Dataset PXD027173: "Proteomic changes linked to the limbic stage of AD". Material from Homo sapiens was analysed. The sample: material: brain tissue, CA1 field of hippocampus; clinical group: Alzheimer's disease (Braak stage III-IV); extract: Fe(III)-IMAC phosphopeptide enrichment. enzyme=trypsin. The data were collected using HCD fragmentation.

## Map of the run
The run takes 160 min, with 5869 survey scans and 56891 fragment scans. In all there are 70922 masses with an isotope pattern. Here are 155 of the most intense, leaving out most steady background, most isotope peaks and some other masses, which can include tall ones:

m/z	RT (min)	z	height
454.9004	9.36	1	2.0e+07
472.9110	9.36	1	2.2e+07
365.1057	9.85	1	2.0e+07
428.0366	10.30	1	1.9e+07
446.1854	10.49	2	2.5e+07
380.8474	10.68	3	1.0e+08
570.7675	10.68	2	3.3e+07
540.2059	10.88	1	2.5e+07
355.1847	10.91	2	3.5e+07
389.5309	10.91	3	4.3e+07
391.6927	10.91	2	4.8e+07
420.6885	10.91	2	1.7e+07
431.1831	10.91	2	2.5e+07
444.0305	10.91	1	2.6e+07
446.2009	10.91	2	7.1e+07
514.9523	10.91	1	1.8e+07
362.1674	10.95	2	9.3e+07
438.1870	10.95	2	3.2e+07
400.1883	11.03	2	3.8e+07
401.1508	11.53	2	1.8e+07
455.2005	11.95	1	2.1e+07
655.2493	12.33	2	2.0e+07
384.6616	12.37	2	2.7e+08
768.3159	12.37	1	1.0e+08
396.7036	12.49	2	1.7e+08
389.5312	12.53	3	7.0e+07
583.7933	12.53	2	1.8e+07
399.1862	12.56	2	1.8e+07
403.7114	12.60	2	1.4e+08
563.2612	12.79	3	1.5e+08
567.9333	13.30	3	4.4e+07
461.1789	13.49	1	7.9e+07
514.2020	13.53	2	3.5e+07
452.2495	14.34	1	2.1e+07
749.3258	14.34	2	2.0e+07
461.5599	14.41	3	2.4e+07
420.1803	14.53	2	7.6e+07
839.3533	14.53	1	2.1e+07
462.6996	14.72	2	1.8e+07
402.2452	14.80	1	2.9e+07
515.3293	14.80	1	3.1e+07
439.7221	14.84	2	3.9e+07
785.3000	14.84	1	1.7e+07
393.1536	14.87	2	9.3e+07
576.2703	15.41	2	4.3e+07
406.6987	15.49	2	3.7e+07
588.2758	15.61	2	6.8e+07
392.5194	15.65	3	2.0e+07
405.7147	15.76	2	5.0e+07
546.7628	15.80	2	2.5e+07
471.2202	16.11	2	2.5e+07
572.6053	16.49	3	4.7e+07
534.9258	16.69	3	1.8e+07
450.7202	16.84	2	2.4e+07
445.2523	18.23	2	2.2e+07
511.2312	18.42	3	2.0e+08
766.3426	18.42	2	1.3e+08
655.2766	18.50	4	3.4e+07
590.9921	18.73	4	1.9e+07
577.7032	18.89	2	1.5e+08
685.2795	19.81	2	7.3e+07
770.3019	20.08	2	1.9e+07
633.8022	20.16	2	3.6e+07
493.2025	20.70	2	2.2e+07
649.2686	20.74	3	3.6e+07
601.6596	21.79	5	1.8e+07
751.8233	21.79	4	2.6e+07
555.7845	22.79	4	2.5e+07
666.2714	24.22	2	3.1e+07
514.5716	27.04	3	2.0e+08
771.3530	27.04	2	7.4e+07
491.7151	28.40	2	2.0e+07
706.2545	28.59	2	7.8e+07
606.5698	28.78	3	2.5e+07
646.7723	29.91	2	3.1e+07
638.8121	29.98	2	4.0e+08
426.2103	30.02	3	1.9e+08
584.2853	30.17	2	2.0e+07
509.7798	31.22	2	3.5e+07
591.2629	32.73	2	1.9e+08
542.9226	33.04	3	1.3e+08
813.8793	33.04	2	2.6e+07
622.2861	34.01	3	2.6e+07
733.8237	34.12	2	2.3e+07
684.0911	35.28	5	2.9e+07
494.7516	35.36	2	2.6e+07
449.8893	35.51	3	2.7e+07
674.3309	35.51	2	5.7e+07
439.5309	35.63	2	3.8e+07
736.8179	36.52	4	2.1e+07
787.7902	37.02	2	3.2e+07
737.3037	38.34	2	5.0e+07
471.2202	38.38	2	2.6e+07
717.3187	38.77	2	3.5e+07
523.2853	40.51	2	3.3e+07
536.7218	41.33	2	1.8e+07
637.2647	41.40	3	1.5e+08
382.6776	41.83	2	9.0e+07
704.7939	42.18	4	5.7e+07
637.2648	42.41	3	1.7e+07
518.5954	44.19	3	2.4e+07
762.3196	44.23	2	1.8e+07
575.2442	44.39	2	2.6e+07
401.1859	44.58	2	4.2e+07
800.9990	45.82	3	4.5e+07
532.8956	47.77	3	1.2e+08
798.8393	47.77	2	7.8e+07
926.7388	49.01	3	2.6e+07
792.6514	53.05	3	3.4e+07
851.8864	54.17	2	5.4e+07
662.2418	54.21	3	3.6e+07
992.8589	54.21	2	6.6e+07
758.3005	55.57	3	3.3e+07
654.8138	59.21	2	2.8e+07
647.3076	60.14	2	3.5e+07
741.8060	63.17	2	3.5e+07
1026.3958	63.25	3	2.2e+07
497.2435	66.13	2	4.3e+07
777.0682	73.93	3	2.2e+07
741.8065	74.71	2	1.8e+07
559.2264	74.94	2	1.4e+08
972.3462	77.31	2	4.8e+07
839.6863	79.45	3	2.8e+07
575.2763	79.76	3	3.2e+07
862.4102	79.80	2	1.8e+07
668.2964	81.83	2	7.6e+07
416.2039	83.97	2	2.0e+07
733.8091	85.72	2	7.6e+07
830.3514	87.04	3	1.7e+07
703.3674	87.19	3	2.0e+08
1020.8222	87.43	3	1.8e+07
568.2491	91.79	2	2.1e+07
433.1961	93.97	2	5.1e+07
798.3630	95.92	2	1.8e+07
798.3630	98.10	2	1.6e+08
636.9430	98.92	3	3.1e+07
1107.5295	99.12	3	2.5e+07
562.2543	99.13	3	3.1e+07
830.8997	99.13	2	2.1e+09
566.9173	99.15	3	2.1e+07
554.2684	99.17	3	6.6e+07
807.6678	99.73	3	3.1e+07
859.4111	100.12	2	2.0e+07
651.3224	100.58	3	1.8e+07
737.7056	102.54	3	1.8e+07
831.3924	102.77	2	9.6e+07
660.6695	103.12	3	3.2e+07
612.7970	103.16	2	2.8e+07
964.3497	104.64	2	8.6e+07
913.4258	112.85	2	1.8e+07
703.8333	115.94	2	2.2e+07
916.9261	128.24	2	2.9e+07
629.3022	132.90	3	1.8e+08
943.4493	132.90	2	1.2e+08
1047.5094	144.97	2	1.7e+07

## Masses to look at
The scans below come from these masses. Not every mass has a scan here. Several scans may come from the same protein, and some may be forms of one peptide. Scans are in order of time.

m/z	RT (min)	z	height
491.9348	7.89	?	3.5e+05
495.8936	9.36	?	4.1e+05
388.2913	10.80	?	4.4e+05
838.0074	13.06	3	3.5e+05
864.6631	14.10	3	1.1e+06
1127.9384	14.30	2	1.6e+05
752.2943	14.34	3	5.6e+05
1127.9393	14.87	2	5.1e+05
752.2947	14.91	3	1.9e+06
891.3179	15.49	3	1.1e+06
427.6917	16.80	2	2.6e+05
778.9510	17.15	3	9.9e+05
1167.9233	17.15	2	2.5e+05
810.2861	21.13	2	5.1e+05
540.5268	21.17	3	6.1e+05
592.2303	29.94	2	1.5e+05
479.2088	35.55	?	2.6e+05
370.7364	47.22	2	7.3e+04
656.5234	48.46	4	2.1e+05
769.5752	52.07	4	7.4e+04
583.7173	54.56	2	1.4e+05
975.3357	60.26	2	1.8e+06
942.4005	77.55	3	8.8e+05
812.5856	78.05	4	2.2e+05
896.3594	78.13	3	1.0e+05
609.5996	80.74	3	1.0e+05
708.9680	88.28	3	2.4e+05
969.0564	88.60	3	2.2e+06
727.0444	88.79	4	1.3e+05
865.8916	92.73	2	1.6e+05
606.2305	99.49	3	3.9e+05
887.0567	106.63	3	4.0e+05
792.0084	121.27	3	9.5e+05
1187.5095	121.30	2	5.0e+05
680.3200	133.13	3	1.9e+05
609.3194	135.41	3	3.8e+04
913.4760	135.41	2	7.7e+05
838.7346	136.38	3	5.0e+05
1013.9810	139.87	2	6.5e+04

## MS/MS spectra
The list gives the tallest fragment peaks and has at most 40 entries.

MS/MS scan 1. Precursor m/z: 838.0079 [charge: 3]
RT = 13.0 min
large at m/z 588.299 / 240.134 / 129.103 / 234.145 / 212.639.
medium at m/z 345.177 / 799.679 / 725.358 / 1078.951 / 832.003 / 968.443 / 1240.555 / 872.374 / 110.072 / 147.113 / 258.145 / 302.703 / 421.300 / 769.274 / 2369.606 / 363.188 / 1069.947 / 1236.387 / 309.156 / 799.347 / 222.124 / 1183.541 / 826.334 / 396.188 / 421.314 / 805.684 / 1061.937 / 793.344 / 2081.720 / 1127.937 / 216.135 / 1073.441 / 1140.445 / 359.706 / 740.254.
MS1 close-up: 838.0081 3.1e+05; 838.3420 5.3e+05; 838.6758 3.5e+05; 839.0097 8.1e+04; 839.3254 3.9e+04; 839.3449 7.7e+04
Proposed peptides:
  EKSS(ph)QESGEETGSQENHPQESK	low, 55%
  EKS(ph)SQESGEETGSQENHPQESK	low, 45%
Same sequence; the site is what is uncertain.
From: Secretogranin-1 (CHGB, P05060)
Matched peaks (first sequence):
588.30,y_5
240.13,b_2-H2O
129.10,y_1-H2O
234.15,y_2
345.18,b_3
725.36,y_6
1078.95,y_20-H3PO4(2+)
832.00,prec-H2O(3+)
968.44,y_8
1240.56,y_11
872.37,y_16(2+)
110.07,imm. H
147.11,y_1
258.15,b_2
769.27,b_6
363.19,y_3
1183.54,y_10
1127.94,y_20(2+)
216.14,y_2-H2O
1073.44,b_10-H3PO4

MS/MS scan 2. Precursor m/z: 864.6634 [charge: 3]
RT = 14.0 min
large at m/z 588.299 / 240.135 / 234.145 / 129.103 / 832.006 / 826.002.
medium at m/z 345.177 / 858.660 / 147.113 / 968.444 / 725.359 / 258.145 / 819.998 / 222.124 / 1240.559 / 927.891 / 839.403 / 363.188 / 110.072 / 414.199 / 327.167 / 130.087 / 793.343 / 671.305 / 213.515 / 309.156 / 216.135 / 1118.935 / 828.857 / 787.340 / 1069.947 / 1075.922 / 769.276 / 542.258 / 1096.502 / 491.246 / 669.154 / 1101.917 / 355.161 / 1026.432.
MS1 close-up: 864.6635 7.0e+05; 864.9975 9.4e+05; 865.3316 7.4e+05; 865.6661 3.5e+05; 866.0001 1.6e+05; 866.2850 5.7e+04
Proposed peptides:
  EKS(ph)SQES(ph)GEETGSQENHPQESK	low, 50%
  EKSS(ph)QES(ph)GEETGSQENHPQESK	low, 45%
Same sequence; the site is what is uncertain.
From: Secretogranin-1 (CHGB, P05060)
Matched peaks (first sequence):
588.30,y_5
240.14,b_2-H2O
234.15,y_2
129.10,y_1-H2O
832.01,prec-H3PO4(3+)
345.18,y_3-H2O
858.66,prec-H2O(3+)
147.11,y_1
968.44,y_8
725.36,y_6
258.15,b_2
1240.56,y_11
927.89,y_17-H3PO4(2+)
839.40,y_7
363.19,y_3
110.07,imm. H
414.20,b_4-H3PO4
327.17,b_3-H3PO4
130.09,y_1-NH3
671.31,y_12(2+)
216.14,y_2-H2O
1118.94,y_20-H3PO4(2+)
828.86,y_15(2+)
1075.92,y_19-NH3(2+)
769.28,b_6
542.26,b_5-H3PO4
1096.50,y_9
491.25,y_4
355.16,PQE internal

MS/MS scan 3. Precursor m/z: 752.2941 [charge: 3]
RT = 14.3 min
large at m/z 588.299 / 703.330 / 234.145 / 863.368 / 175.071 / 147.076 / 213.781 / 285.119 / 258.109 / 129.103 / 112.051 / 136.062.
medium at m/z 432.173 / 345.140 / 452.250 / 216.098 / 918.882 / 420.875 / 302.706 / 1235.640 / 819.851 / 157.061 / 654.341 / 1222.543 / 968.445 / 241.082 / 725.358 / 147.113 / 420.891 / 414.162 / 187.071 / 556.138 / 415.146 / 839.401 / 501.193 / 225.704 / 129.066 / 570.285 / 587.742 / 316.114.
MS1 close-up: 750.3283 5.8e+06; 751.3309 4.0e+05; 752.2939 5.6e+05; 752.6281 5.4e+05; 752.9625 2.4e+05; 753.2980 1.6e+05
Proposed peptides:
  SSQESGEETGS(ph)QENHPQESK	fairly high, 85%
  SSQESGEET(ph)GSQENHPQESK	very low, 10%
Same sequence; the site is what is uncertain.
From: Secretogranin-1 (CHGB, P05060)
Matched peaks (first sequence):
588.30,y_5
234.15,y_2
863.37,y_16-H3PO4(2+)
175.07,b_2
147.08,a_2
285.12,b_3-H2O
258.11,QE internal
129.10,y_1-H2O
432.17,b_4
345.14,SQE internal
216.10,SQ internal
819.85,y_15-H3PO4(2+)
157.06,b_2-H2O
1222.54,y_11-H3PO4
968.45,y_8
725.36,y_6
147.11,y_1
414.16,b_4-H2O
187.07,GE internal
415.15,b_4-NH3
839.40,y_7
501.19,b_5-H2O
570.29,y_5-H2O
316.11,GEE internal

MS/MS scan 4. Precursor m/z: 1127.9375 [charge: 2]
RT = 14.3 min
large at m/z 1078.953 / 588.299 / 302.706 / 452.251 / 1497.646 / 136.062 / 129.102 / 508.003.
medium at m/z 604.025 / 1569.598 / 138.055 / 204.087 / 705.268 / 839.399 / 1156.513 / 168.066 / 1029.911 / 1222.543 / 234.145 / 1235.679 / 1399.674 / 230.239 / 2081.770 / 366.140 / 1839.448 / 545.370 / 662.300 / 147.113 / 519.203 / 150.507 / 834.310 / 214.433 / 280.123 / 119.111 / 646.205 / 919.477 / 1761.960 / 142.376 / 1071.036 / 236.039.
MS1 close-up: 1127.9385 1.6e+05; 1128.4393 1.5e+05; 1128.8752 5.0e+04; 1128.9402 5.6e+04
The same neutral mass as scan 3, at another charge and at about the same time. Shared peaks include that scan's y_1, y_2, y_5 and y_7.
Proposed peptides:
  SSQESGEETGS(ph)QENHPQESK	medium, 80%
  SSQESGEET(ph)GSQENHPQESK	very low, 10%
Same sequence; the site is what is uncertain.
From: Secretogranin-1 (CHGB, P05060)
Matched peaks (first sequence):
1078.95,prec-H3PO4(2+)
588.30,y_5
129.10,y_1-H2O
1569.60,b_15-H3PO4
705.27,b_7
839.40,y_7
1222.54,y_11-H3PO4
234.15,y_2
662.30,y_12-H3PO4(2+)
147.11,y_1
519.20,b_5
834.31,b_8

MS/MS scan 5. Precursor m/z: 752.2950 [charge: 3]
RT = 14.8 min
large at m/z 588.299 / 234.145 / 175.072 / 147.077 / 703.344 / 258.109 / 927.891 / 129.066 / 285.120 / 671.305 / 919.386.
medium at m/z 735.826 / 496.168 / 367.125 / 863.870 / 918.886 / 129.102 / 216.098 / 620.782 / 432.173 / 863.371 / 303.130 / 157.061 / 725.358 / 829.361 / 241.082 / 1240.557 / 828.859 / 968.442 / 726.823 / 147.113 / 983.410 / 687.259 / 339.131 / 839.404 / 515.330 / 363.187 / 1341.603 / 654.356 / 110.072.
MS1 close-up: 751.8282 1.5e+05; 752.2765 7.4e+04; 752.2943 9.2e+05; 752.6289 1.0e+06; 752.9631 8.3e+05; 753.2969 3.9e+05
The same precursor as scan 3. A modification may sit on another residue here, which would move the fragments between the two sites. Shared peaks include that scan's b_2, b_4, y_1, y_2, y_5, y_6, y_7 and y_8.
Proposed peptides:
  SSQES(ph)GEETGSQENHPQESK	high, 99%
From: Secretogranin-1 (CHGB, P05060)
Matched peaks:
588.30,y_5
234.15,y_2
175.07,b_2
147.08,a_2
258.11,QE internal
927.89,y_17-H3PO4(2+)
285.12,b_3-H2O
671.31,y_12(2+)
735.83,y_13(2+)
863.87,y_16-H3PO4(2+) iso1
129.10,y_1-H2O
216.10,SQ internal
620.78,y_11(2+)
432.17,b_4
863.37,y_16-H3PO4(2+)
303.13,b_3
157.06,b_2-H2O
725.36,y_6
829.36,y_15(2+) iso1
1240.56,y_11
828.86,y_15(2+)
968.44,y_8
726.82,y_13-H2O(2+)
147.11,y_1
687.26,b_7-H3PO4
839.40,y_7
363.19,y_3
1341.60,y_12
110.07,imm. H

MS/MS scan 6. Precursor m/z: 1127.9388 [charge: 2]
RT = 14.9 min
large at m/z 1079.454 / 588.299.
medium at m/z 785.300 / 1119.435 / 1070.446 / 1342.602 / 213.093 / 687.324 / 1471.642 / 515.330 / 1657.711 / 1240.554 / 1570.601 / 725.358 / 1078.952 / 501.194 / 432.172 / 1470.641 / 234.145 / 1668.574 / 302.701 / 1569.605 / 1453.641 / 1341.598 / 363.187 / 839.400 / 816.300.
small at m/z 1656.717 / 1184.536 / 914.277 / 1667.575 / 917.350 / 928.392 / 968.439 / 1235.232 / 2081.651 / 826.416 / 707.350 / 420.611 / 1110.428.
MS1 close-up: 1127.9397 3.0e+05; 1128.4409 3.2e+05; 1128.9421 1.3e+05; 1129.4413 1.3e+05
The same neutral mass as scan 5, in a different charge state and at about the same time. Shared peaks include that scan's y_2, y_3, y_5, y_6, y_7, y_8, y_11 and y_12.
Proposed peptides:
  SSQES(ph)GEETGSQENHPQESK	fairly high, 85%
  S(ph)SQESGEETGSQENHPQESK	very low, 10%
Same sequence; the site is what is uncertain.
From: Secretogranin-1 (CHGB, P05060)
Matched peaks (first sequence):
588.30,y_5
785.30,b_15-H3PO4(2+)
1119.44,prec-NH3(2+)
1471.64,y_13 iso1
1657.71,y_15 iso1
1240.55,y_11
1570.60,b_15-H3PO4 iso1
725.36,y_6
1078.95,prec-H3PO4(2+)
501.19,b_5-H3PO4
432.17,b_4
1470.64,y_13
234.15,y_2
1668.57,b_15 iso1
1569.61,b_15-H3PO4
1341.60,y_12
363.19,y_3
839.40,y_7
816.30,b_8-H3PO4
1656.72,y_15
914.28,b_8
1667.58,b_15
917.35,b_9-H3PO4
968.44,y_8
707.35,y_6-H2O

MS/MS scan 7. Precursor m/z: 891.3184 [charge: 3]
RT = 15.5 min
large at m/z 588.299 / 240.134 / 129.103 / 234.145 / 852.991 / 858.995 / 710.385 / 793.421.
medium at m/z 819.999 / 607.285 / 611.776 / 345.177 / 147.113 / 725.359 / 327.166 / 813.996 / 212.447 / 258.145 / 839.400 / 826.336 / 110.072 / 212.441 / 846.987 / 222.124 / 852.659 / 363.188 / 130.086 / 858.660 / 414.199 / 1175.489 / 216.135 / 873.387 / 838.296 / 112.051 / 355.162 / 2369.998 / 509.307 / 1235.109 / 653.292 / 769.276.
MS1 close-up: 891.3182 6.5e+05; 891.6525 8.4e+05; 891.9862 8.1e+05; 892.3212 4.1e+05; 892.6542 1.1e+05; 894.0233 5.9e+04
Proposed peptides:
  EKS(ph)SQES(ph)GEETGS(ph)QENHPQESK	low, 40%
  EKSS(ph)QES(ph)GEETGS(ph)QENHPQESK	very low, 35%
  EKS(ph)SQESGEET(ph)GS(ph)QENHPQESK	very low, 10%
  EKSS(ph)QESGEET(ph)GS(ph)QENHPQESK	very low, 5%
Same sequence; the site is what is uncertain.
From: Secretogranin-1 (CHGB, P05060)
Matched peaks (first sequence):
588.30,y_5
240.13,b_2-H2O
129.10,y_1-H2O
234.15,y_2
611.78,y_11-H3PO4(2+)
345.18,y_3-H2O
147.11,y_1
725.36,y_6
327.17,b_3-H3PO4
258.15,b_2
839.40,y_7
110.07,imm. H
363.19,y_3
130.09,y_1-NH3
858.66,prec-H3PO4(3+)
414.20,b_4-H3PO4
216.14,y_2-H2O
838.30,b_7-H3PO4
355.16,PQE internal
769.28,b_6

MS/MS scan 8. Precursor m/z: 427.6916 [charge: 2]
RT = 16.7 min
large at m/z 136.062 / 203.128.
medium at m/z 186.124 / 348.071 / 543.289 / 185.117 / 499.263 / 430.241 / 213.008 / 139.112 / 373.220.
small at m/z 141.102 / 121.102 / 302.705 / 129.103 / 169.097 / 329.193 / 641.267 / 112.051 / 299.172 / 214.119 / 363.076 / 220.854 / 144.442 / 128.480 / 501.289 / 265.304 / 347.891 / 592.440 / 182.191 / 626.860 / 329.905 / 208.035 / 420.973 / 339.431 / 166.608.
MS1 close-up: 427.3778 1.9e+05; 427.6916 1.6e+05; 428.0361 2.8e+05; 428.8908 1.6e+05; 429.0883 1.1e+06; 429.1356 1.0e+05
Proposed peptides:
  NVTS(ph)PTR	low, 50%
  NVT(ph)SPTR	very low, 35%
Same sequence; the site is what is uncertain.
From: BTB/POZ domain-containing protein 10 (BTBD10, Q9BSF8)
Matched peaks (first sequence):
186.12,a_2
543.29,y_5-H3PO4
373.22,y_3
641.27,y_5
214.12,b_2

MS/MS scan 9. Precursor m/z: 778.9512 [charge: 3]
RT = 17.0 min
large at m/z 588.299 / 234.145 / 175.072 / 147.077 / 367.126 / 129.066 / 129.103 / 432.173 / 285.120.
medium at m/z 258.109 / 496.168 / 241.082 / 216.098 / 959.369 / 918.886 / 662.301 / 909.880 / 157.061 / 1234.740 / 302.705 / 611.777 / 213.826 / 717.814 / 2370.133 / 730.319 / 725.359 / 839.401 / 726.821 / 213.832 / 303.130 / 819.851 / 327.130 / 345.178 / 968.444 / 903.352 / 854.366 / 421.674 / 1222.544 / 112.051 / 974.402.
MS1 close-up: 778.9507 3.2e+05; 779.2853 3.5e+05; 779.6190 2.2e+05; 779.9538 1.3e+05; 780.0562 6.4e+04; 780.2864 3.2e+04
Against scan 5, this peptide measures about 79.97 Da heavier. Recurring here: that scan's b_2, b_3, b_4, y_2, y_5, y_6, y_7 and y_8.
Proposed peptides:
  SSQES(ph)GEETGS(ph)QENHPQESK	fairly high, 95%
From: Secretogranin-1 (CHGB, P05060)
Matched peaks:
588.30,y_5
234.15,y_2
175.07,b_2
147.08,a_2
129.10,y_1-H2O
432.17,b_4
285.12,b_3-H2O
258.11,QE internal
216.10,SQ internal
662.30,y_12-H3PO4(2+)
157.06,b_2-H2O
611.78,y_11-H3PO4(2+)
725.36,y_6
839.40,y_7
726.82,y_13-H3PO4(2+)
303.13,b_3
819.85,y_15-H3PO4(2+)
345.18,y_3-H2O
968.44,y_8
903.35,y_16-H3PO4(2+)
1222.54,y_11-H3PO4

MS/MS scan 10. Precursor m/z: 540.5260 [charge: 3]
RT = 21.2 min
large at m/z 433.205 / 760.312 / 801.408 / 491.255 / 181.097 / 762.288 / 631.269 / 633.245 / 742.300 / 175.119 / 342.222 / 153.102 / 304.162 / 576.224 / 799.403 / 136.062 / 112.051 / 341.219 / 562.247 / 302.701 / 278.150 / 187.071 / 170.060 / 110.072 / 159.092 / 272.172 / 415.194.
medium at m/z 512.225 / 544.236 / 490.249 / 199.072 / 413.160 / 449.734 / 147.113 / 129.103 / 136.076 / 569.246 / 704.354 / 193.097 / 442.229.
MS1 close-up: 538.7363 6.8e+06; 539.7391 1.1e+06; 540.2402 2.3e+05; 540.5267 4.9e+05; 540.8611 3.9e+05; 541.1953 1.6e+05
Proposed peptides:
  M(ox)AHGYGEES(ph)EEER	high, 99%
From: Secretogranin-1 (CHGB, P05060)
Matched peaks:
433.21,y_3
760.31,y_6-H3PO4
762.29,b_7
631.27,y_5-H3PO4
633.25,b_6
175.12,y_1
304.16,y_2
576.22,b_5
562.25,y_4
187.07,GE internal
110.07,imm. H
415.19,y_3-H2O
512.23,b_5-CH4SO
544.24,y_4-H2O
413.16,b_4
136.08,imm. Y
569.25,b_6-CH4SO

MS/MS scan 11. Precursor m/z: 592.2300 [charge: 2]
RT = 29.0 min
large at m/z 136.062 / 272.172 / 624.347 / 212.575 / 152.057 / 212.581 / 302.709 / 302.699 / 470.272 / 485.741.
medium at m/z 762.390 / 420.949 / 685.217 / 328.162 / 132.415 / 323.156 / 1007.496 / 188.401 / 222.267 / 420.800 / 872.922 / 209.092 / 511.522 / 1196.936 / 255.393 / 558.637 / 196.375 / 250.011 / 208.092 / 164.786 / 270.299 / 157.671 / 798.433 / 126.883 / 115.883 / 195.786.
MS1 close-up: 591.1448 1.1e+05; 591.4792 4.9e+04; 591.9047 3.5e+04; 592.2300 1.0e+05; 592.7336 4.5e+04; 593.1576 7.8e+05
Proposed peptides:
  QPS(ph)S(ph)PGPTPR	fairly high, 90%
From: Alpha-1-syntrophin (SNTA1, Q13424)
Matched peaks:
272.17,y_2
624.35,y_6
470.27,y_4
209.09,b_2-NH3

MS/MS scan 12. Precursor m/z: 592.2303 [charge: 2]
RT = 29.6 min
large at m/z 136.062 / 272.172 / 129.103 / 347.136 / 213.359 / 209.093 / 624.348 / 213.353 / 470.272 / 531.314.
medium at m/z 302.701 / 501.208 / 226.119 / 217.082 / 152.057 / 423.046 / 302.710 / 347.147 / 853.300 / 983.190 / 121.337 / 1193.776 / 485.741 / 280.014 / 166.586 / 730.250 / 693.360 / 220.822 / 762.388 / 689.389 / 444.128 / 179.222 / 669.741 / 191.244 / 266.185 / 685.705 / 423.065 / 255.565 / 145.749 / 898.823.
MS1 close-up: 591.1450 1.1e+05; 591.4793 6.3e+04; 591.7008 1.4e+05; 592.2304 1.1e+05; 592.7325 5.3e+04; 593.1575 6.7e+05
Same precursor as scan 11. Recurring here: that scan's y_2, y_4 and y_6.
Proposed peptides:
  QPS(ph)S(ph)PGPTPR	high, 99%
From: Alpha-1-syntrophin (SNTA1, Q13424)
Matched peaks:
272.17,y_2
209.09,b_2-NH3
624.35,y_6
470.27,y_4
226.12,b_2
693.36,y_7-H3PO4

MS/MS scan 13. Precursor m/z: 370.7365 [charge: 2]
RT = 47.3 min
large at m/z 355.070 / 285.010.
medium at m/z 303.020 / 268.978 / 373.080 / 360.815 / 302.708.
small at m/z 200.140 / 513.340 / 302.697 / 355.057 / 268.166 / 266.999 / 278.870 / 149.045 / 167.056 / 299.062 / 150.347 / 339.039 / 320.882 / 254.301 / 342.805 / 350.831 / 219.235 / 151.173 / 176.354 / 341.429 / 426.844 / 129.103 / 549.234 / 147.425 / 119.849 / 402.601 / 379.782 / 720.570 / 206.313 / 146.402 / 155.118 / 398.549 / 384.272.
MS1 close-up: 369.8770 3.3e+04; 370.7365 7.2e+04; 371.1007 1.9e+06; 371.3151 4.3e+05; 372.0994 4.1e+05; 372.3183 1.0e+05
Proposed peptides: unidentified

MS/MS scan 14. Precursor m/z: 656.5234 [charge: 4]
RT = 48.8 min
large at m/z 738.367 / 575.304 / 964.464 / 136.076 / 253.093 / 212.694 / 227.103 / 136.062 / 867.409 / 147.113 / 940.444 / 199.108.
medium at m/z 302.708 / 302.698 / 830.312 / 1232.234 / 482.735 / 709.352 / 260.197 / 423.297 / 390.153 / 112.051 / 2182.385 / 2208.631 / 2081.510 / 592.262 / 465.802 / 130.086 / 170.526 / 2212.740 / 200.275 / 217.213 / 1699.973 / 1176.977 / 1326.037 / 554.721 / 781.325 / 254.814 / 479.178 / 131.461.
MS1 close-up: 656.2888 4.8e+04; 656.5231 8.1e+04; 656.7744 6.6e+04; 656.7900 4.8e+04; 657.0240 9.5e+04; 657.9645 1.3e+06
Proposed peptides:
  DHHSTHYRAS(ph)EEEPEYGEEIK	low, 40%
  DHHS(ph)THYRASEEEPEYGEEIK	very low, 30%
  DHHST(ph)HYRASEEEPEYGEEIK	very low, 15%
Same sequence; the site is what is uncertain.
From: Secretogranin-1 (CHGB, P05060)
Matched peaks (first sequence):
738.37,y_6
575.30,y_5
964.46,y_8
136.08,imm. Y
253.09,b_2
227.10,EP internal
867.41,y_7
147.11,y_1
199.11,EP-CO internal
830.31,b_13(2+)
482.74,y_8(2+)
260.20,y_2
390.15,b_3
130.09,y_1-NH3
781.33,b_13-H3PO4(2+)
479.18,EYGE internal

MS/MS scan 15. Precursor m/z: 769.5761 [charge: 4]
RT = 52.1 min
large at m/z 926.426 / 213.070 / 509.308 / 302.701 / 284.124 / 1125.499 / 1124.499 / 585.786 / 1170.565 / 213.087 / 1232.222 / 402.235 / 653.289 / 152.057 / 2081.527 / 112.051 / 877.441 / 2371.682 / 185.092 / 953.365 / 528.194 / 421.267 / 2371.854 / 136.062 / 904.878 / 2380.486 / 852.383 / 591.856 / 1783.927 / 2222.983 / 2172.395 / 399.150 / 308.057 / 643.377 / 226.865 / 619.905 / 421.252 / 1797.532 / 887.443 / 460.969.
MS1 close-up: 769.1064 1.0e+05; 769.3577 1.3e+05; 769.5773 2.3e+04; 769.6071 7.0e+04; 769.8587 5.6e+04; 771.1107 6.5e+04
Proposed peptides:
  DPADASEAHES(ph)SSRGEAGAPGEEDIQGPTK	very low, 20%
  DPADASEAHESS(ph)SRGEAGAPGEEDIQGPTK	very low, 15%
  DPADASEAHESSS(ph)RGEAGAPGEEDIQGPTK	very low, 15%
  DPADAS(ph)EAHESSSRGEAGAPGEEDIQGPTK	very low, 15%
Same sequence; the site is what is uncertain.
From: Secretogranin-1 (CHGB, P05060), if the peptide is right
Matched peaks (first sequence):
284.12,b_3
585.79,y_11(2+)
1170.57,y_11
213.09,b_2
402.24,y_4
185.09,a_2
953.37,b_19(2+)
528.19,PGEED internal
399.15,b_4
643.38,y_6
887.44,y_8

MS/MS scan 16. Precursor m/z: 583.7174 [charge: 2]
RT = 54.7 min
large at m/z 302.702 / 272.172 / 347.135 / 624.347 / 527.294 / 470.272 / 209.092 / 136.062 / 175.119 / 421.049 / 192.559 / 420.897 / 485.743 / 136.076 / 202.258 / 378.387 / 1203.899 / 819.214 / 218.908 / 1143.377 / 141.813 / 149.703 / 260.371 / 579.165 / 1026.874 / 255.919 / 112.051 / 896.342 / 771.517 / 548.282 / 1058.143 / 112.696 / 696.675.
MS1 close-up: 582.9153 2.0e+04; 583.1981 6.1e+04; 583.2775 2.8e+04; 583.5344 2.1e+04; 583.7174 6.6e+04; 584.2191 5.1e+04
Relative to scan 11, this peptide measures about 17.03 Da lighter. Recurring here: that scan's y_2, y_4 and y_6.
Proposed peptides:
  (pyro)-QPS(ph)S(ph)PGPTPR	high, 99%
From: Alpha-1-syntrophin (SNTA1, Q13424)
Matched peaks:
272.17,y_2
624.35,y_6
527.29,y_5
470.27,y_4
209.09,b_2
175.12,y_1

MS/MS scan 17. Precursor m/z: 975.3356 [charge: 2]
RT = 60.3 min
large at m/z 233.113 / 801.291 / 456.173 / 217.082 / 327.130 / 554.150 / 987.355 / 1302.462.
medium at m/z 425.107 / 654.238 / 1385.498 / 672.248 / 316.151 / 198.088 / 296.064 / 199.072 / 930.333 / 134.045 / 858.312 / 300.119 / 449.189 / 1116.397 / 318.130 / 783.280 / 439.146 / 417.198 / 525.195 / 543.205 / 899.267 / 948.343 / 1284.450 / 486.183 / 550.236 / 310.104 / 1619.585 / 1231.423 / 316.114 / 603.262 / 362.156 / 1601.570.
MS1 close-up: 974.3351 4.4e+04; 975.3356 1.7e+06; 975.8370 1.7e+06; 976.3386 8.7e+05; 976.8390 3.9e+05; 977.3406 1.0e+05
Proposed peptides:
  S(ph)QEESEEGEEDATSEVD	high, 99%
From: Secretogranin-1 (CHGB, P05060)
Matched peaks:
233.11,y_2
801.29,b_7-H3PO4
456.17,b_4-H3PO4
217.08,ES internal
327.13,b_3-H3PO4
554.15,b_4
987.36,b_9-H3PO4
1302.46,b_12-H3PO4
425.11,b_3
672.25,b_6-H3PO4
316.15,SEV internal
198.09,b_2-H3PO4
296.06,b_2
199.07,ES-H2O internal
134.05,y_1
858.31,b_8-H3PO4
300.12,TSE-H2O internal
449.19,y_4
1116.40,b_10-H3PO4
318.13,TSE internal
417.20,TSEV internal
543.21,b_5-H3PO4
899.27,b_7
550.24,y_5
1619.59,b_15-H3PO4
1231.42,b_11-H3PO4
316.11,EEG internal
603.26,y_6-H2O
362.16,y_3

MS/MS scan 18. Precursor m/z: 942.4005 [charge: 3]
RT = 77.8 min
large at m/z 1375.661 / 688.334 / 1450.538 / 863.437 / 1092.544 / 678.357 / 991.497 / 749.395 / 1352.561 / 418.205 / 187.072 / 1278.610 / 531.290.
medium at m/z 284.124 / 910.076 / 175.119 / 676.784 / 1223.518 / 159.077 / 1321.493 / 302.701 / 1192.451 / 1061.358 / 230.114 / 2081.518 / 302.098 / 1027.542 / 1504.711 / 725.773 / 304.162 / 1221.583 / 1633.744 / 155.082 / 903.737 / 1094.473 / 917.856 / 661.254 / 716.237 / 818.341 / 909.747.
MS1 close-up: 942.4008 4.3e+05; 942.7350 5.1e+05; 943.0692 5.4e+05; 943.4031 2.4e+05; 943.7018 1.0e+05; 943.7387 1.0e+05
Proposed peptides:
  GEDSS(ph)EEKHLEEPGETQNAFLNER	low, 50%
  GEDS(ph)SEEKHLEEPGETQNAFLNER	low, 45%
Same sequence; the site is what is uncertain.
From: Secretogranin-1 (CHGB, P05060)
Matched peaks (first sequence):
1375.66,y_12
688.33,y_12(2+)
1450.54,b_12
863.44,y_7
1092.54,y_9
678.36,y_5
991.50,y_8
749.40,y_6
1352.56,b_12-H3PO4
418.21,y_3
187.07,b_2
1278.61,y_11
531.29,y_4
284.12,EPG internal
910.08,prec-H3PO4(3+) iso1
175.12,y_1
676.78,b_12-H3PO4(2+)
1223.52,b_11-H3PO4
159.08,a_2
1321.49,b_11
1192.45,b_10
1061.36,b_9-H2O
230.11,TQ internal
302.10,b_3
1504.71,y_13
725.77,b_12(2+)
304.16,y_2
1221.58,y_10
1633.74,y_14
155.08,PG internal
1094.47,b_10-H3PO4
917.86,b_16(2+)
661.25,b_11(2+)
716.24,b_7-H3PO4
818.34,b_15-H3PO4(2+)
909.75,prec-H3PO4(3+)

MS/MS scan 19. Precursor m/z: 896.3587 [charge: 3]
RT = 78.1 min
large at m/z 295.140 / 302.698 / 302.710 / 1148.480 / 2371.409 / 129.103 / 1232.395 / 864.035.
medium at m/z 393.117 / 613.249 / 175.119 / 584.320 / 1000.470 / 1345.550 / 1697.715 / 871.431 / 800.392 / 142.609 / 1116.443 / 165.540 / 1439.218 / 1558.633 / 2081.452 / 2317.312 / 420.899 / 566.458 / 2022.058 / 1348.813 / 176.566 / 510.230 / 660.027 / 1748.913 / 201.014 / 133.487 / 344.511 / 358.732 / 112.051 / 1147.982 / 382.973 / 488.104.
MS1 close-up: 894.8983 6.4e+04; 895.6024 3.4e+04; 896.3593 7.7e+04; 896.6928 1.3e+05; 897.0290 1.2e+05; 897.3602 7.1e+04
Proposed peptides:
  S(ph)PQGSAESTSSDKDDDEATDYVFR	fairly high, 90%
From: Small G protein signaling modulator 1 (SGSM1, Q2NKQ1)
Matched peaks:
295.14,b_3-H3PO4
393.12,b_3
175.12,y_1
584.32,y_4
1000.47,y_8
1345.55,y_11
871.43,y_7
800.39,y_6
1116.44,b_12-H3PO4
510.23,b_6-H3PO4
1147.98,y_21(2+)

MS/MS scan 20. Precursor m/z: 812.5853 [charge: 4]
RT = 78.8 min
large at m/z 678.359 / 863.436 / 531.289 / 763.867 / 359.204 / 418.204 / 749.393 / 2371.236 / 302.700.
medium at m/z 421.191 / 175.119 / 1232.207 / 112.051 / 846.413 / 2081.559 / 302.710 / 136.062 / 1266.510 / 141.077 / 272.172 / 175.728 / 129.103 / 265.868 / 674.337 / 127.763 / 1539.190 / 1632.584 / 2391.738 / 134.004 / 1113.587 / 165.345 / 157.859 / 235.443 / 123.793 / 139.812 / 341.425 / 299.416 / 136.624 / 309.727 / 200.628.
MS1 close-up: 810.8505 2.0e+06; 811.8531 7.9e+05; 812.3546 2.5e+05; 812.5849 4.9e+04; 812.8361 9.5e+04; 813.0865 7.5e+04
Proposed peptides:
  GERGEDS(ph)S(ph)EEKHLEEPGETQNAFLNER	low, 45%
  GERGEDS(ph)SEEKHLEEPGET(ph)QNAFLNER	very low, 10%
  GERGEDSS(ph)EEKHLEEPGET(ph)QNAFLNER	very low, 5%
Same sequence; the site is what is uncertain.
From: Secretogranin-1 (CHGB, P05060), if the peptide is right
Matched peaks (first sequence):
678.36,y_5
863.44,y_7
531.29,y_4
418.20,y_3
749.39,y_6
175.12,y_1
846.41,y_7-NH3

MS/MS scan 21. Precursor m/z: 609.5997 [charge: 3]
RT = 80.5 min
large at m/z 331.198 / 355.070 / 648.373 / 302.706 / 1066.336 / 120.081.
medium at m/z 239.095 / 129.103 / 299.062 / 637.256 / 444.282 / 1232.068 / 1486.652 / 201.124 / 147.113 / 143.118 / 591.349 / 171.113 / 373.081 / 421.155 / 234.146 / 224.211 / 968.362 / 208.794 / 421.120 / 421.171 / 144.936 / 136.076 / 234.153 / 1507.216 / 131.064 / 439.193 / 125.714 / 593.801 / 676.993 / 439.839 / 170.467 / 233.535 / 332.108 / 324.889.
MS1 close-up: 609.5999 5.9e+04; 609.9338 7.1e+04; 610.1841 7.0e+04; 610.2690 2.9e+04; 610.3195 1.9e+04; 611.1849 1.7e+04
Proposed peptides:
  VHSDS(ph)ETDDIGFIPSK	medium, 75%
  VHSDSET(ph)DDIGFIPSK	very low, 20%
  VHS(ph)DSETDDIGFIPSK	very low, 5%
Same sequence; the site is what is uncertain.
From: Disks large homolog 4 (DLG4, P78352)
Matched peaks (first sequence):
331.20,y_3
648.37,y_6
1066.34,b_9
120.08,imm. F
129.10,y_1-H2O
637.26,b_6-H3PO4
444.28,y_4
147.11,y_1
143.12,IG-CO internal
591.35,y_5
171.11,IG internal
234.15,y_2
968.36,b_9-H3PO4
439.19,b_4
332.11,TDD internal

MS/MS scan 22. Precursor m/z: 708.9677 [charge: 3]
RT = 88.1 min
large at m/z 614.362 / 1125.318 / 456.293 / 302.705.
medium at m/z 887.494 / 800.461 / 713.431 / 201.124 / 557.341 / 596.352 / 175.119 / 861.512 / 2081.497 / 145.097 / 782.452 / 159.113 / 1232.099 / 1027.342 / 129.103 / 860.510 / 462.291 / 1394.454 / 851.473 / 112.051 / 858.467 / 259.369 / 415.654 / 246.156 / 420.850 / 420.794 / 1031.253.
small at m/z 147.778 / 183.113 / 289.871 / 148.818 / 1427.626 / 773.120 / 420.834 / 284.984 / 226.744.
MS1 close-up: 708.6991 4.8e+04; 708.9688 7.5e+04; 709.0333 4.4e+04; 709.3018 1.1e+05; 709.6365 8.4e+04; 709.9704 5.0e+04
Proposed peptides:
  DSS(ph)DEHC(cam)VDISSVGTPLAR	low, 50%
  DS(ph)SDEHC(cam)VDISSVGTPLAR	low, 45%
Same sequence; the site is what is uncertain.
From: Voltage-dependent R-type calcium channel subunit alpha-1E (CACNA1E, Q15878)
Matched peaks (first sequence):
614.36,y_6
1125.32,b_9
456.29,y_4
887.49,y_9
800.46,y_8
713.43,y_7
201.12,IS internal
557.34,y_5
596.35,y_6-H2O
175.12,y_1
782.45,y_8-H2O
1027.34,b_9-H3PO4
1394.45,b_12-H2O
246.16,y_2
183.11,IS-H2O internal

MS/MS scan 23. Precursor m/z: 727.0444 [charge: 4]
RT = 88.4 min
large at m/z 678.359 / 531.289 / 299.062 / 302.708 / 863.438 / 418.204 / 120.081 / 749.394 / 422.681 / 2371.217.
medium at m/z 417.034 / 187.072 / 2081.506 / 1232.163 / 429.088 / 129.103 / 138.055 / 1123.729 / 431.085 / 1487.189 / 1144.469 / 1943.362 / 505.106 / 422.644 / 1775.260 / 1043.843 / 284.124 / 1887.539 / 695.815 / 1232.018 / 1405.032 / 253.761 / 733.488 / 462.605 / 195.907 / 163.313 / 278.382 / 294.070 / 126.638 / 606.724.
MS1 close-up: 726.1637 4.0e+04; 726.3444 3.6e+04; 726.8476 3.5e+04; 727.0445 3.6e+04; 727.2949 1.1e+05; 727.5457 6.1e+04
Proposed peptides:
  GEDS(ph)S(ph)EEKHLEEPGETQNAFLNER	low, 55%
  GEDS(ph)SEEKHLEEPGET(ph)QNAFLNER	very low, 15%
  GEDSS(ph)EEKHLEEPGET(ph)QNAFLNER	very low, 15%
Same sequence; the site is what is uncertain.
From: Secretogranin-1 (CHGB, P05060)
Matched peaks (first sequence):
678.36,y_5
531.29,y_4
863.44,y_7
418.20,y_3
120.08,imm. F
749.39,y_6
187.07,b_2
284.12,EPG internal

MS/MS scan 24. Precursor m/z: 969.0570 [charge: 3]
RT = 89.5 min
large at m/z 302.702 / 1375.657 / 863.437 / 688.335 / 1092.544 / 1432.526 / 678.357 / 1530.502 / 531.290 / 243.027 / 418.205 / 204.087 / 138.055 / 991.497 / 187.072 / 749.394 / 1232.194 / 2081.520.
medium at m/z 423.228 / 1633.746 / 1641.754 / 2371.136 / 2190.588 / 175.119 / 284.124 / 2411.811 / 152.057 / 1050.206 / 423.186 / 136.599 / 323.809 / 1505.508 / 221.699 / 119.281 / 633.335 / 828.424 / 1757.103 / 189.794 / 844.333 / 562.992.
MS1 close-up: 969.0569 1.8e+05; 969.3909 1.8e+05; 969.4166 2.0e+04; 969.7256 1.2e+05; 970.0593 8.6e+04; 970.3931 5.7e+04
Proposed peptides:
  GEDS(ph)S(ph)EEKHLEEPGETQNAFLNER	fairly high, 90%
From: Secretogranin-1 (CHGB, P05060)
Matched peaks:
1375.66,y_12
863.44,y_7
688.34,y_12(2+)
1092.54,y_9
1432.53,b_12-H3PO4
678.36,y_5
1530.50,b_12
531.29,y_4
418.21,y_3
991.50,y_8
187.07,b_2
749.39,y_6
1633.75,y_14
175.12,y_1
284.12,EPG internal

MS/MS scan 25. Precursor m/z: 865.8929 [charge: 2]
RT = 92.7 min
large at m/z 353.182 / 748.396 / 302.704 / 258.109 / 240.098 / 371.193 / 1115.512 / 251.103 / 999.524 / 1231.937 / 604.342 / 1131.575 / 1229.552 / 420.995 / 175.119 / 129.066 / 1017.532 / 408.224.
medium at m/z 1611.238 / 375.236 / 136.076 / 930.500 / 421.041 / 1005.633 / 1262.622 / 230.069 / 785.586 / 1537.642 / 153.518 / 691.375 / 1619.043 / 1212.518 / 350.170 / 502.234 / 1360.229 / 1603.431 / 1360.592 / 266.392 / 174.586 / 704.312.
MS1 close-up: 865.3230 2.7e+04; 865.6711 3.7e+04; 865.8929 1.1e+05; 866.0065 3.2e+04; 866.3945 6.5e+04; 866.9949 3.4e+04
Proposed peptides:
  EQLMNSS(ph)LGSGTASLR	fairly high, 95%
From: Disks large homolog 4 (DLG4, P78352)
Matched peaks:
353.18,b_3-H2O
748.40,y_8
258.11,b_2
240.10,b_2-H2O
371.19,b_3
1115.51,y_11
604.34,y_6
1131.58,y_12-H3PO4
1229.55,y_12
175.12,y_1
1017.53,y_11-H3PO4
375.24,y_3
930.50,y_10-H3PO4
1262.62,y_13-H3PO4
691.38,y_7
1212.52,y_12-NH3
502.23,b_4
1360.59,y_13

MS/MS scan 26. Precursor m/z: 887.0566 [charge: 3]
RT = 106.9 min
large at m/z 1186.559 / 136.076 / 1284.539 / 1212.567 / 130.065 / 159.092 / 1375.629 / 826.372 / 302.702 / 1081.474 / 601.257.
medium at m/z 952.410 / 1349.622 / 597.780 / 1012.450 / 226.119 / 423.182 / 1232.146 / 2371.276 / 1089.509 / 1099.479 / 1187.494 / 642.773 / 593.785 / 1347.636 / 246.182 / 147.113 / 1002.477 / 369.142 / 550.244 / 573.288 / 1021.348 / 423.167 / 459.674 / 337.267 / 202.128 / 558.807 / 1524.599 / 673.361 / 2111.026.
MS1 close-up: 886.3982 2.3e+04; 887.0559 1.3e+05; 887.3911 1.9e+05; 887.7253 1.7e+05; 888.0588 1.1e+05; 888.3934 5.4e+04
Proposed peptides:
  ERADEPQWSLYPSDSQVS(ph)EEVK	fairly high, 85%
  ERADEPQWSLYPSDS(ph)QVSEEVK	very low, 10%
Same sequence; the site is what is uncertain.
From: Secretogranin-1 (CHGB, P05060)
Matched peaks (first sequence):
1186.56,y_11-H3PO4
136.08,imm. Y
1284.54,y_11
1212.57,b_10
159.09,imm. W
1375.63,b_11
826.37,b_7
1081.47,b_9-H2O
601.26,b_5
1349.62,y_12-H3PO4
597.78,b_10-H2O(2+)
1012.45,b_8
226.12,PQ internal
1089.51,y_10-H3PO4
1099.48,b_9
1187.49,y_10
642.77,y_11(2+)
593.79,y_11-H3PO4(2+)
1347.64,a_11
246.18,y_2
147.11,y_1
1002.48,y_9-H3PO4
550.24,b_9(2+)
573.29,y_5-H3PO4

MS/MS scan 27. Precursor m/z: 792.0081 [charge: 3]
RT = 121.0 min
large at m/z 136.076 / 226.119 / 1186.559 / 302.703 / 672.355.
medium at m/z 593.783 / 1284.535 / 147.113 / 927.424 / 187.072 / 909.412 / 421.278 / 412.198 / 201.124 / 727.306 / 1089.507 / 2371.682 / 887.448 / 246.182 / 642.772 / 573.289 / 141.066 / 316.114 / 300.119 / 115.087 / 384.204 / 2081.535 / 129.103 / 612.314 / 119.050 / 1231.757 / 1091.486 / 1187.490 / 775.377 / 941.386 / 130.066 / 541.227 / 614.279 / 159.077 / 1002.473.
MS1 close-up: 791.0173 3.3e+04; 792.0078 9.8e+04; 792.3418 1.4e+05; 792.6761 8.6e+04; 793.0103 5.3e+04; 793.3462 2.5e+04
Compared with scan 26, the neutral mass is about 285.15 Da lighter. Recurring here: that scan's y_1, y_2, y_10, y_11 and y_11(2+). Shifted by that mass: that scan's b_5 to 316.11 (b_3 here), b_7 to 541.23 (b_5 here), b_8 to 727.31 (b_6 here), b_10 to 927.42 (b_8 here).
Proposed peptides:
  ADEPQWSLYPSDSQVS(ph)EEVK	high, 99%
From: Secretogranin-1 (CHGB, P05060)
Matched peaks:
136.08,imm. Y
226.12,PQ internal
1186.56,y_11-H3PO4
672.36,y_6-H3PO4
593.78,y_11-H3PO4(2+)
1284.54,y_11
147.11,y_1
927.42,b_8
187.07,b_2
909.41,b_8-H2O
412.20,PQW internal
201.12,SL internal
727.31,b_6
1089.51,y_10-H3PO4
887.45,y_8-H3PO4
246.18,y_2
642.77,y_11(2+)
573.29,y_5-H3PO4
316.11,b_3
300.12,PSD internal
129.10,y_1-H2O
612.31,PQWSL internal
1187.49,y_10
775.38,y_14-H3PO4(2+)
541.23,b_5
614.28,PSDSQV internal
159.08,a_2
1002.47,y_9-H3PO4

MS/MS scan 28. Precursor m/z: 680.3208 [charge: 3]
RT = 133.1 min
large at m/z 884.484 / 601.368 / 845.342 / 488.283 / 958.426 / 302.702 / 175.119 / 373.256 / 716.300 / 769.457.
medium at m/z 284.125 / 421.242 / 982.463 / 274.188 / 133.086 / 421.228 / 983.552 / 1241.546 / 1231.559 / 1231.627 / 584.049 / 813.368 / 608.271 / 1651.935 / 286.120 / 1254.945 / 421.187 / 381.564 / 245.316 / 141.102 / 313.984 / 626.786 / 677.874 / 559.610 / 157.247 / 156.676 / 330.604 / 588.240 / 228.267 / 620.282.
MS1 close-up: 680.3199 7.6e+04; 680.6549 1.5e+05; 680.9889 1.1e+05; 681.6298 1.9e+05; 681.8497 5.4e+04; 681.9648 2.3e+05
Proposed peptides:
  GHYTEGAELVDS(ph)VLDVVR	high, 99%
From: Tubulin beta-4B chain (TUBB4B, P68371) (or a close relative)
Matched peaks:
884.48,y_8-H3PO4
601.37,y_5
845.34,b_8
488.28,y_4
958.43,b_9
175.12,y_1
373.26,y_3
716.30,b_7
769.46,y_7-H3PO4
982.46,y_8
274.19,y_2
983.55,y_9-H3PO4
1241.55,b_12-H3PO4
588.24,b_5

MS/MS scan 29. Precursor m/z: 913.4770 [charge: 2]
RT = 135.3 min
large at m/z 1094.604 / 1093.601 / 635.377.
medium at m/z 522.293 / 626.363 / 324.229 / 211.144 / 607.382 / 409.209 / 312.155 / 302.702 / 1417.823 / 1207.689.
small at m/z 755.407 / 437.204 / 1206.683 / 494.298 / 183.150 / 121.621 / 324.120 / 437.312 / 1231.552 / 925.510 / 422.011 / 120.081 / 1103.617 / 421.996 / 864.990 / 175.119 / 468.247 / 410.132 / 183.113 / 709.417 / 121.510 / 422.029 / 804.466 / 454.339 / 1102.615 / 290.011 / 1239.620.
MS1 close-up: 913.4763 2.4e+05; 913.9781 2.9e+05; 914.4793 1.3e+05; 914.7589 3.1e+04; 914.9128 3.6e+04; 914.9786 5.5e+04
Proposed peptides:
  LS(ph)EPLLPAGLEPGSPLR	high, 99%
From: Isoform 3 of Protein tweety homolog 1 (TTYH1, Q9H313-3)
Matched peaks:
1093.60,y_11
635.38,b_6-H3PO4
522.29,b_5-H3PO4
626.36,y_6
324.23,PLL internal
211.14,PL internal
409.21,b_4-H3PO4
312.16,b_3-H3PO4
1207.69,y_12 iso1
755.41,y_7
1206.68,y_12
183.15,PL-CO internal
925.51,y_9
1103.62,b_11-H3PO4 iso1
175.12,y_1
468.25,PAGLE internal
410.13,b_3
183.11,b_2-H3PO4
1102.62,b_11-H3PO4

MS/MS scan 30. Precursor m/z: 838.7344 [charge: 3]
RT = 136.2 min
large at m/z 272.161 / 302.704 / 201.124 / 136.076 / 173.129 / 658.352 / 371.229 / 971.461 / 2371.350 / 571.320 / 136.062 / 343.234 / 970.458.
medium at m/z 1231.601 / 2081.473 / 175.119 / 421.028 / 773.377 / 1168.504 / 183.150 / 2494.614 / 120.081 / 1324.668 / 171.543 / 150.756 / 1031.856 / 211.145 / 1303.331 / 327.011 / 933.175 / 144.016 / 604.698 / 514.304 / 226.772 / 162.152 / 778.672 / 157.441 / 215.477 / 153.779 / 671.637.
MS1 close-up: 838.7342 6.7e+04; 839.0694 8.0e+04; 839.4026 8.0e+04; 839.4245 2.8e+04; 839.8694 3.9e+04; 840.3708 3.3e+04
Proposed peptides:
  SIAVFGPIVNEGY(ph)VNTDSGPELR	medium, 70%
  SIAVFGPIVNEGYVNT(ph)DSGPELR	very low, 20%
Same sequence; the site is what is uncertain.
From: Synaptogyrin-3 (SYNGR3, O43761)
Matched peaks (first sequence):
272.16,b_3
201.12,b_2
136.08,imm. Y
173.13,a_2
658.35,y_6
371.23,b_4
571.32,y_5
343.23,a_4
175.12,y_1
773.38,y_7
183.15,PI-CO internal
120.08,imm. F
211.15,PI internal
514.30,y_4

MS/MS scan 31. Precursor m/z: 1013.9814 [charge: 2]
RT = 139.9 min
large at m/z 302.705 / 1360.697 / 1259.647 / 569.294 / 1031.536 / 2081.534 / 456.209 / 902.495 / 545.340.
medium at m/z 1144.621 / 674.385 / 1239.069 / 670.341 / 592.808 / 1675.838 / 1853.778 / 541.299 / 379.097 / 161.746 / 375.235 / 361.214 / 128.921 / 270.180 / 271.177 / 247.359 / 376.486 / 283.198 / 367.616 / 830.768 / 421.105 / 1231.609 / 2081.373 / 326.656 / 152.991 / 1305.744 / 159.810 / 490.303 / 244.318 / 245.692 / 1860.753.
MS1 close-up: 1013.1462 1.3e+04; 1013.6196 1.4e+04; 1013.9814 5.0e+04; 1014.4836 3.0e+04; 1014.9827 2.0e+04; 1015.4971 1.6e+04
Proposed peptides:
  AS(ph)LSDLTDLEDIEGLTVR	medium, 80%
  ASLS(ph)DLTDLEDIEGLTVR	very low, 20%
Same sequence; the site is what is uncertain.
From: E3 ubiquitin-protein ligase rififylin (RFFL, Q8WZ73)
Matched peaks (first sequence):
1360.70,y_12
1259.65,y_11
569.29,b_6-H3PO4
1031.54,y_9
456.21,b_5-H3PO4
902.50,y_8
545.34,y_5
1144.62,y_10
674.39,y_6
670.34,b_7-H3PO4
1675.84,y_15
375.24,y_3

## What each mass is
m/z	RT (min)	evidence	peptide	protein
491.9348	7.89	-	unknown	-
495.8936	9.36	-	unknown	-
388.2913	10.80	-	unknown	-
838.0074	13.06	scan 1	EKSS(ph)QESGEETGSQENHPQESK (site uncertain)	CHGB
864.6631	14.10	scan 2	EKS(ph)SQES(ph)GEETGSQENHPQESK (site uncertain)	CHGB
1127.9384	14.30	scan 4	SSQESGEETGS(ph)QENHPQESK (site uncertain)	CHGB
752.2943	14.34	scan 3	SSQESGEETGS(ph)QENHPQESK (site uncertain)	CHGB
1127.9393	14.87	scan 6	SSQES(ph)GEETGSQENHPQESK (site uncertain)	CHGB
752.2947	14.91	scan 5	SSQES(ph)GEETGSQENHPQESK	CHGB
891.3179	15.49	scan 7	EKS(ph)SQES(ph)GEETGS(ph)QENHPQESK (site uncertain)	CHGB
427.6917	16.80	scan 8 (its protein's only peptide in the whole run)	NVTS(ph)PTR (site uncertain)	BTBD10 (rests on one peptide)
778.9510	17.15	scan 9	SSQES(ph)GEETGS(ph)QENHPQESK	CHGB
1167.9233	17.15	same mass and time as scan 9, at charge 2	SSQES(ph)GEETGS(ph)QENHPQESK	CHGB
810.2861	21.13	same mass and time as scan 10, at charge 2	M(ox)AHGYGEES(ph)EEER	CHGB
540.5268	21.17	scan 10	M(ox)AHGYGEES(ph)EEER	CHGB
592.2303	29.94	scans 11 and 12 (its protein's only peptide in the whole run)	QPS(ph)S(ph)PGPTPR	SNTA1 (rests on one peptide)
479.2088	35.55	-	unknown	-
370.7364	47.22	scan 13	unknown	-
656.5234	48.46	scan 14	DHHSTHYRAS(ph)EEEPEYGEEIK (site uncertain)	CHGB
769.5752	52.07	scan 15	DPADASEAHES(ph)SSRGEAGAPGEEDIQGPTK (only a guess)	CHGB, if the peptide is right
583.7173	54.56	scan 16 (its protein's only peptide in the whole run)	(pyro)-QPS(ph)S(ph)PGPTPR	SNTA1 (rests on one peptide)
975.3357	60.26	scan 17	S(ph)QEESEEGEEDATSEVD	CHGB
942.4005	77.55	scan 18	GEDSS(ph)EEKHLEEPGETQNAFLNER (site uncertain)	CHGB
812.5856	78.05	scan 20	GERGEDS(ph)S(ph)EEKHLEEPGETQNAFLNER (only a guess)	CHGB, if the peptide is right
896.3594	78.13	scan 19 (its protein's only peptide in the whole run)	S(ph)PQGSAESTSSDKDDDEATDYVFR	SGSM1 (rests on one peptide)
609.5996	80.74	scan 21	VHSDS(ph)ETDDIGFIPSK (site uncertain)	DLG4
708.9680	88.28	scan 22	DSS(ph)DEHC(cam)VDISSVGTPLAR (site uncertain)	CACNA1E
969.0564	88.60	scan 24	GEDS(ph)S(ph)EEKHLEEPGETQNAFLNER	CHGB
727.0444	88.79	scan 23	GEDS(ph)S(ph)EEKHLEEPGETQNAFLNER (site uncertain)	CHGB
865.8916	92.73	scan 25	EQLMNSS(ph)LGSGTASLR	DLG4
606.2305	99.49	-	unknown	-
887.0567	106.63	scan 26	ERADEPQWSLYPSDSQVS(ph)EEVK (site uncertain)	CHGB
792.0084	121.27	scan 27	ADEPQWSLYPSDSQVS(ph)EEVK	CHGB
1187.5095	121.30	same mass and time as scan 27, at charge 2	ADEPQWSLYPSDSQVS(ph)EEVK	CHGB
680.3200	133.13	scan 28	GHYTEGAELVDS(ph)VLDVVR	TUBB4B (or a close relative)
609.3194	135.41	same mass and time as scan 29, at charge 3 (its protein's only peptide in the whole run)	LS(ph)EPLLPAGLEPGSPLR	TTYH1 (rests on one peptide)
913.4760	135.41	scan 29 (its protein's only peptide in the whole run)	LS(ph)EPLLPAGLEPGSPLR	TTYH1 (rests on one peptide)
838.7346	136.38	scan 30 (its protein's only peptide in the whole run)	SIAVFGPIVNEGY(ph)VNTDSGPELR (site uncertain)	SYNGR3 (rests on one peptide)
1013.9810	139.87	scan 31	AS(ph)LSDLTDLEDIEGLTVR (site uncertain)	RFFL

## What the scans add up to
- Scans 1, 2, 3, 4, 5, 6, 7, 9, 10, 14, 17, 18, 23, 24, 26 and 27: 8 peptides of Secretogranin-1 (CHGB, P05060). These scans cover residues 132-153, 179-202, 233-254, 259-275, 326-346 and 397-409 of its 677 residues. Scans 15 and 20 may belong here too.
- Scans 21 and 25: 2 peptides of Disks large homolog 4 (DLG4, P78352). These scans cover residues 409-424 and 476-491 of its 724 residues.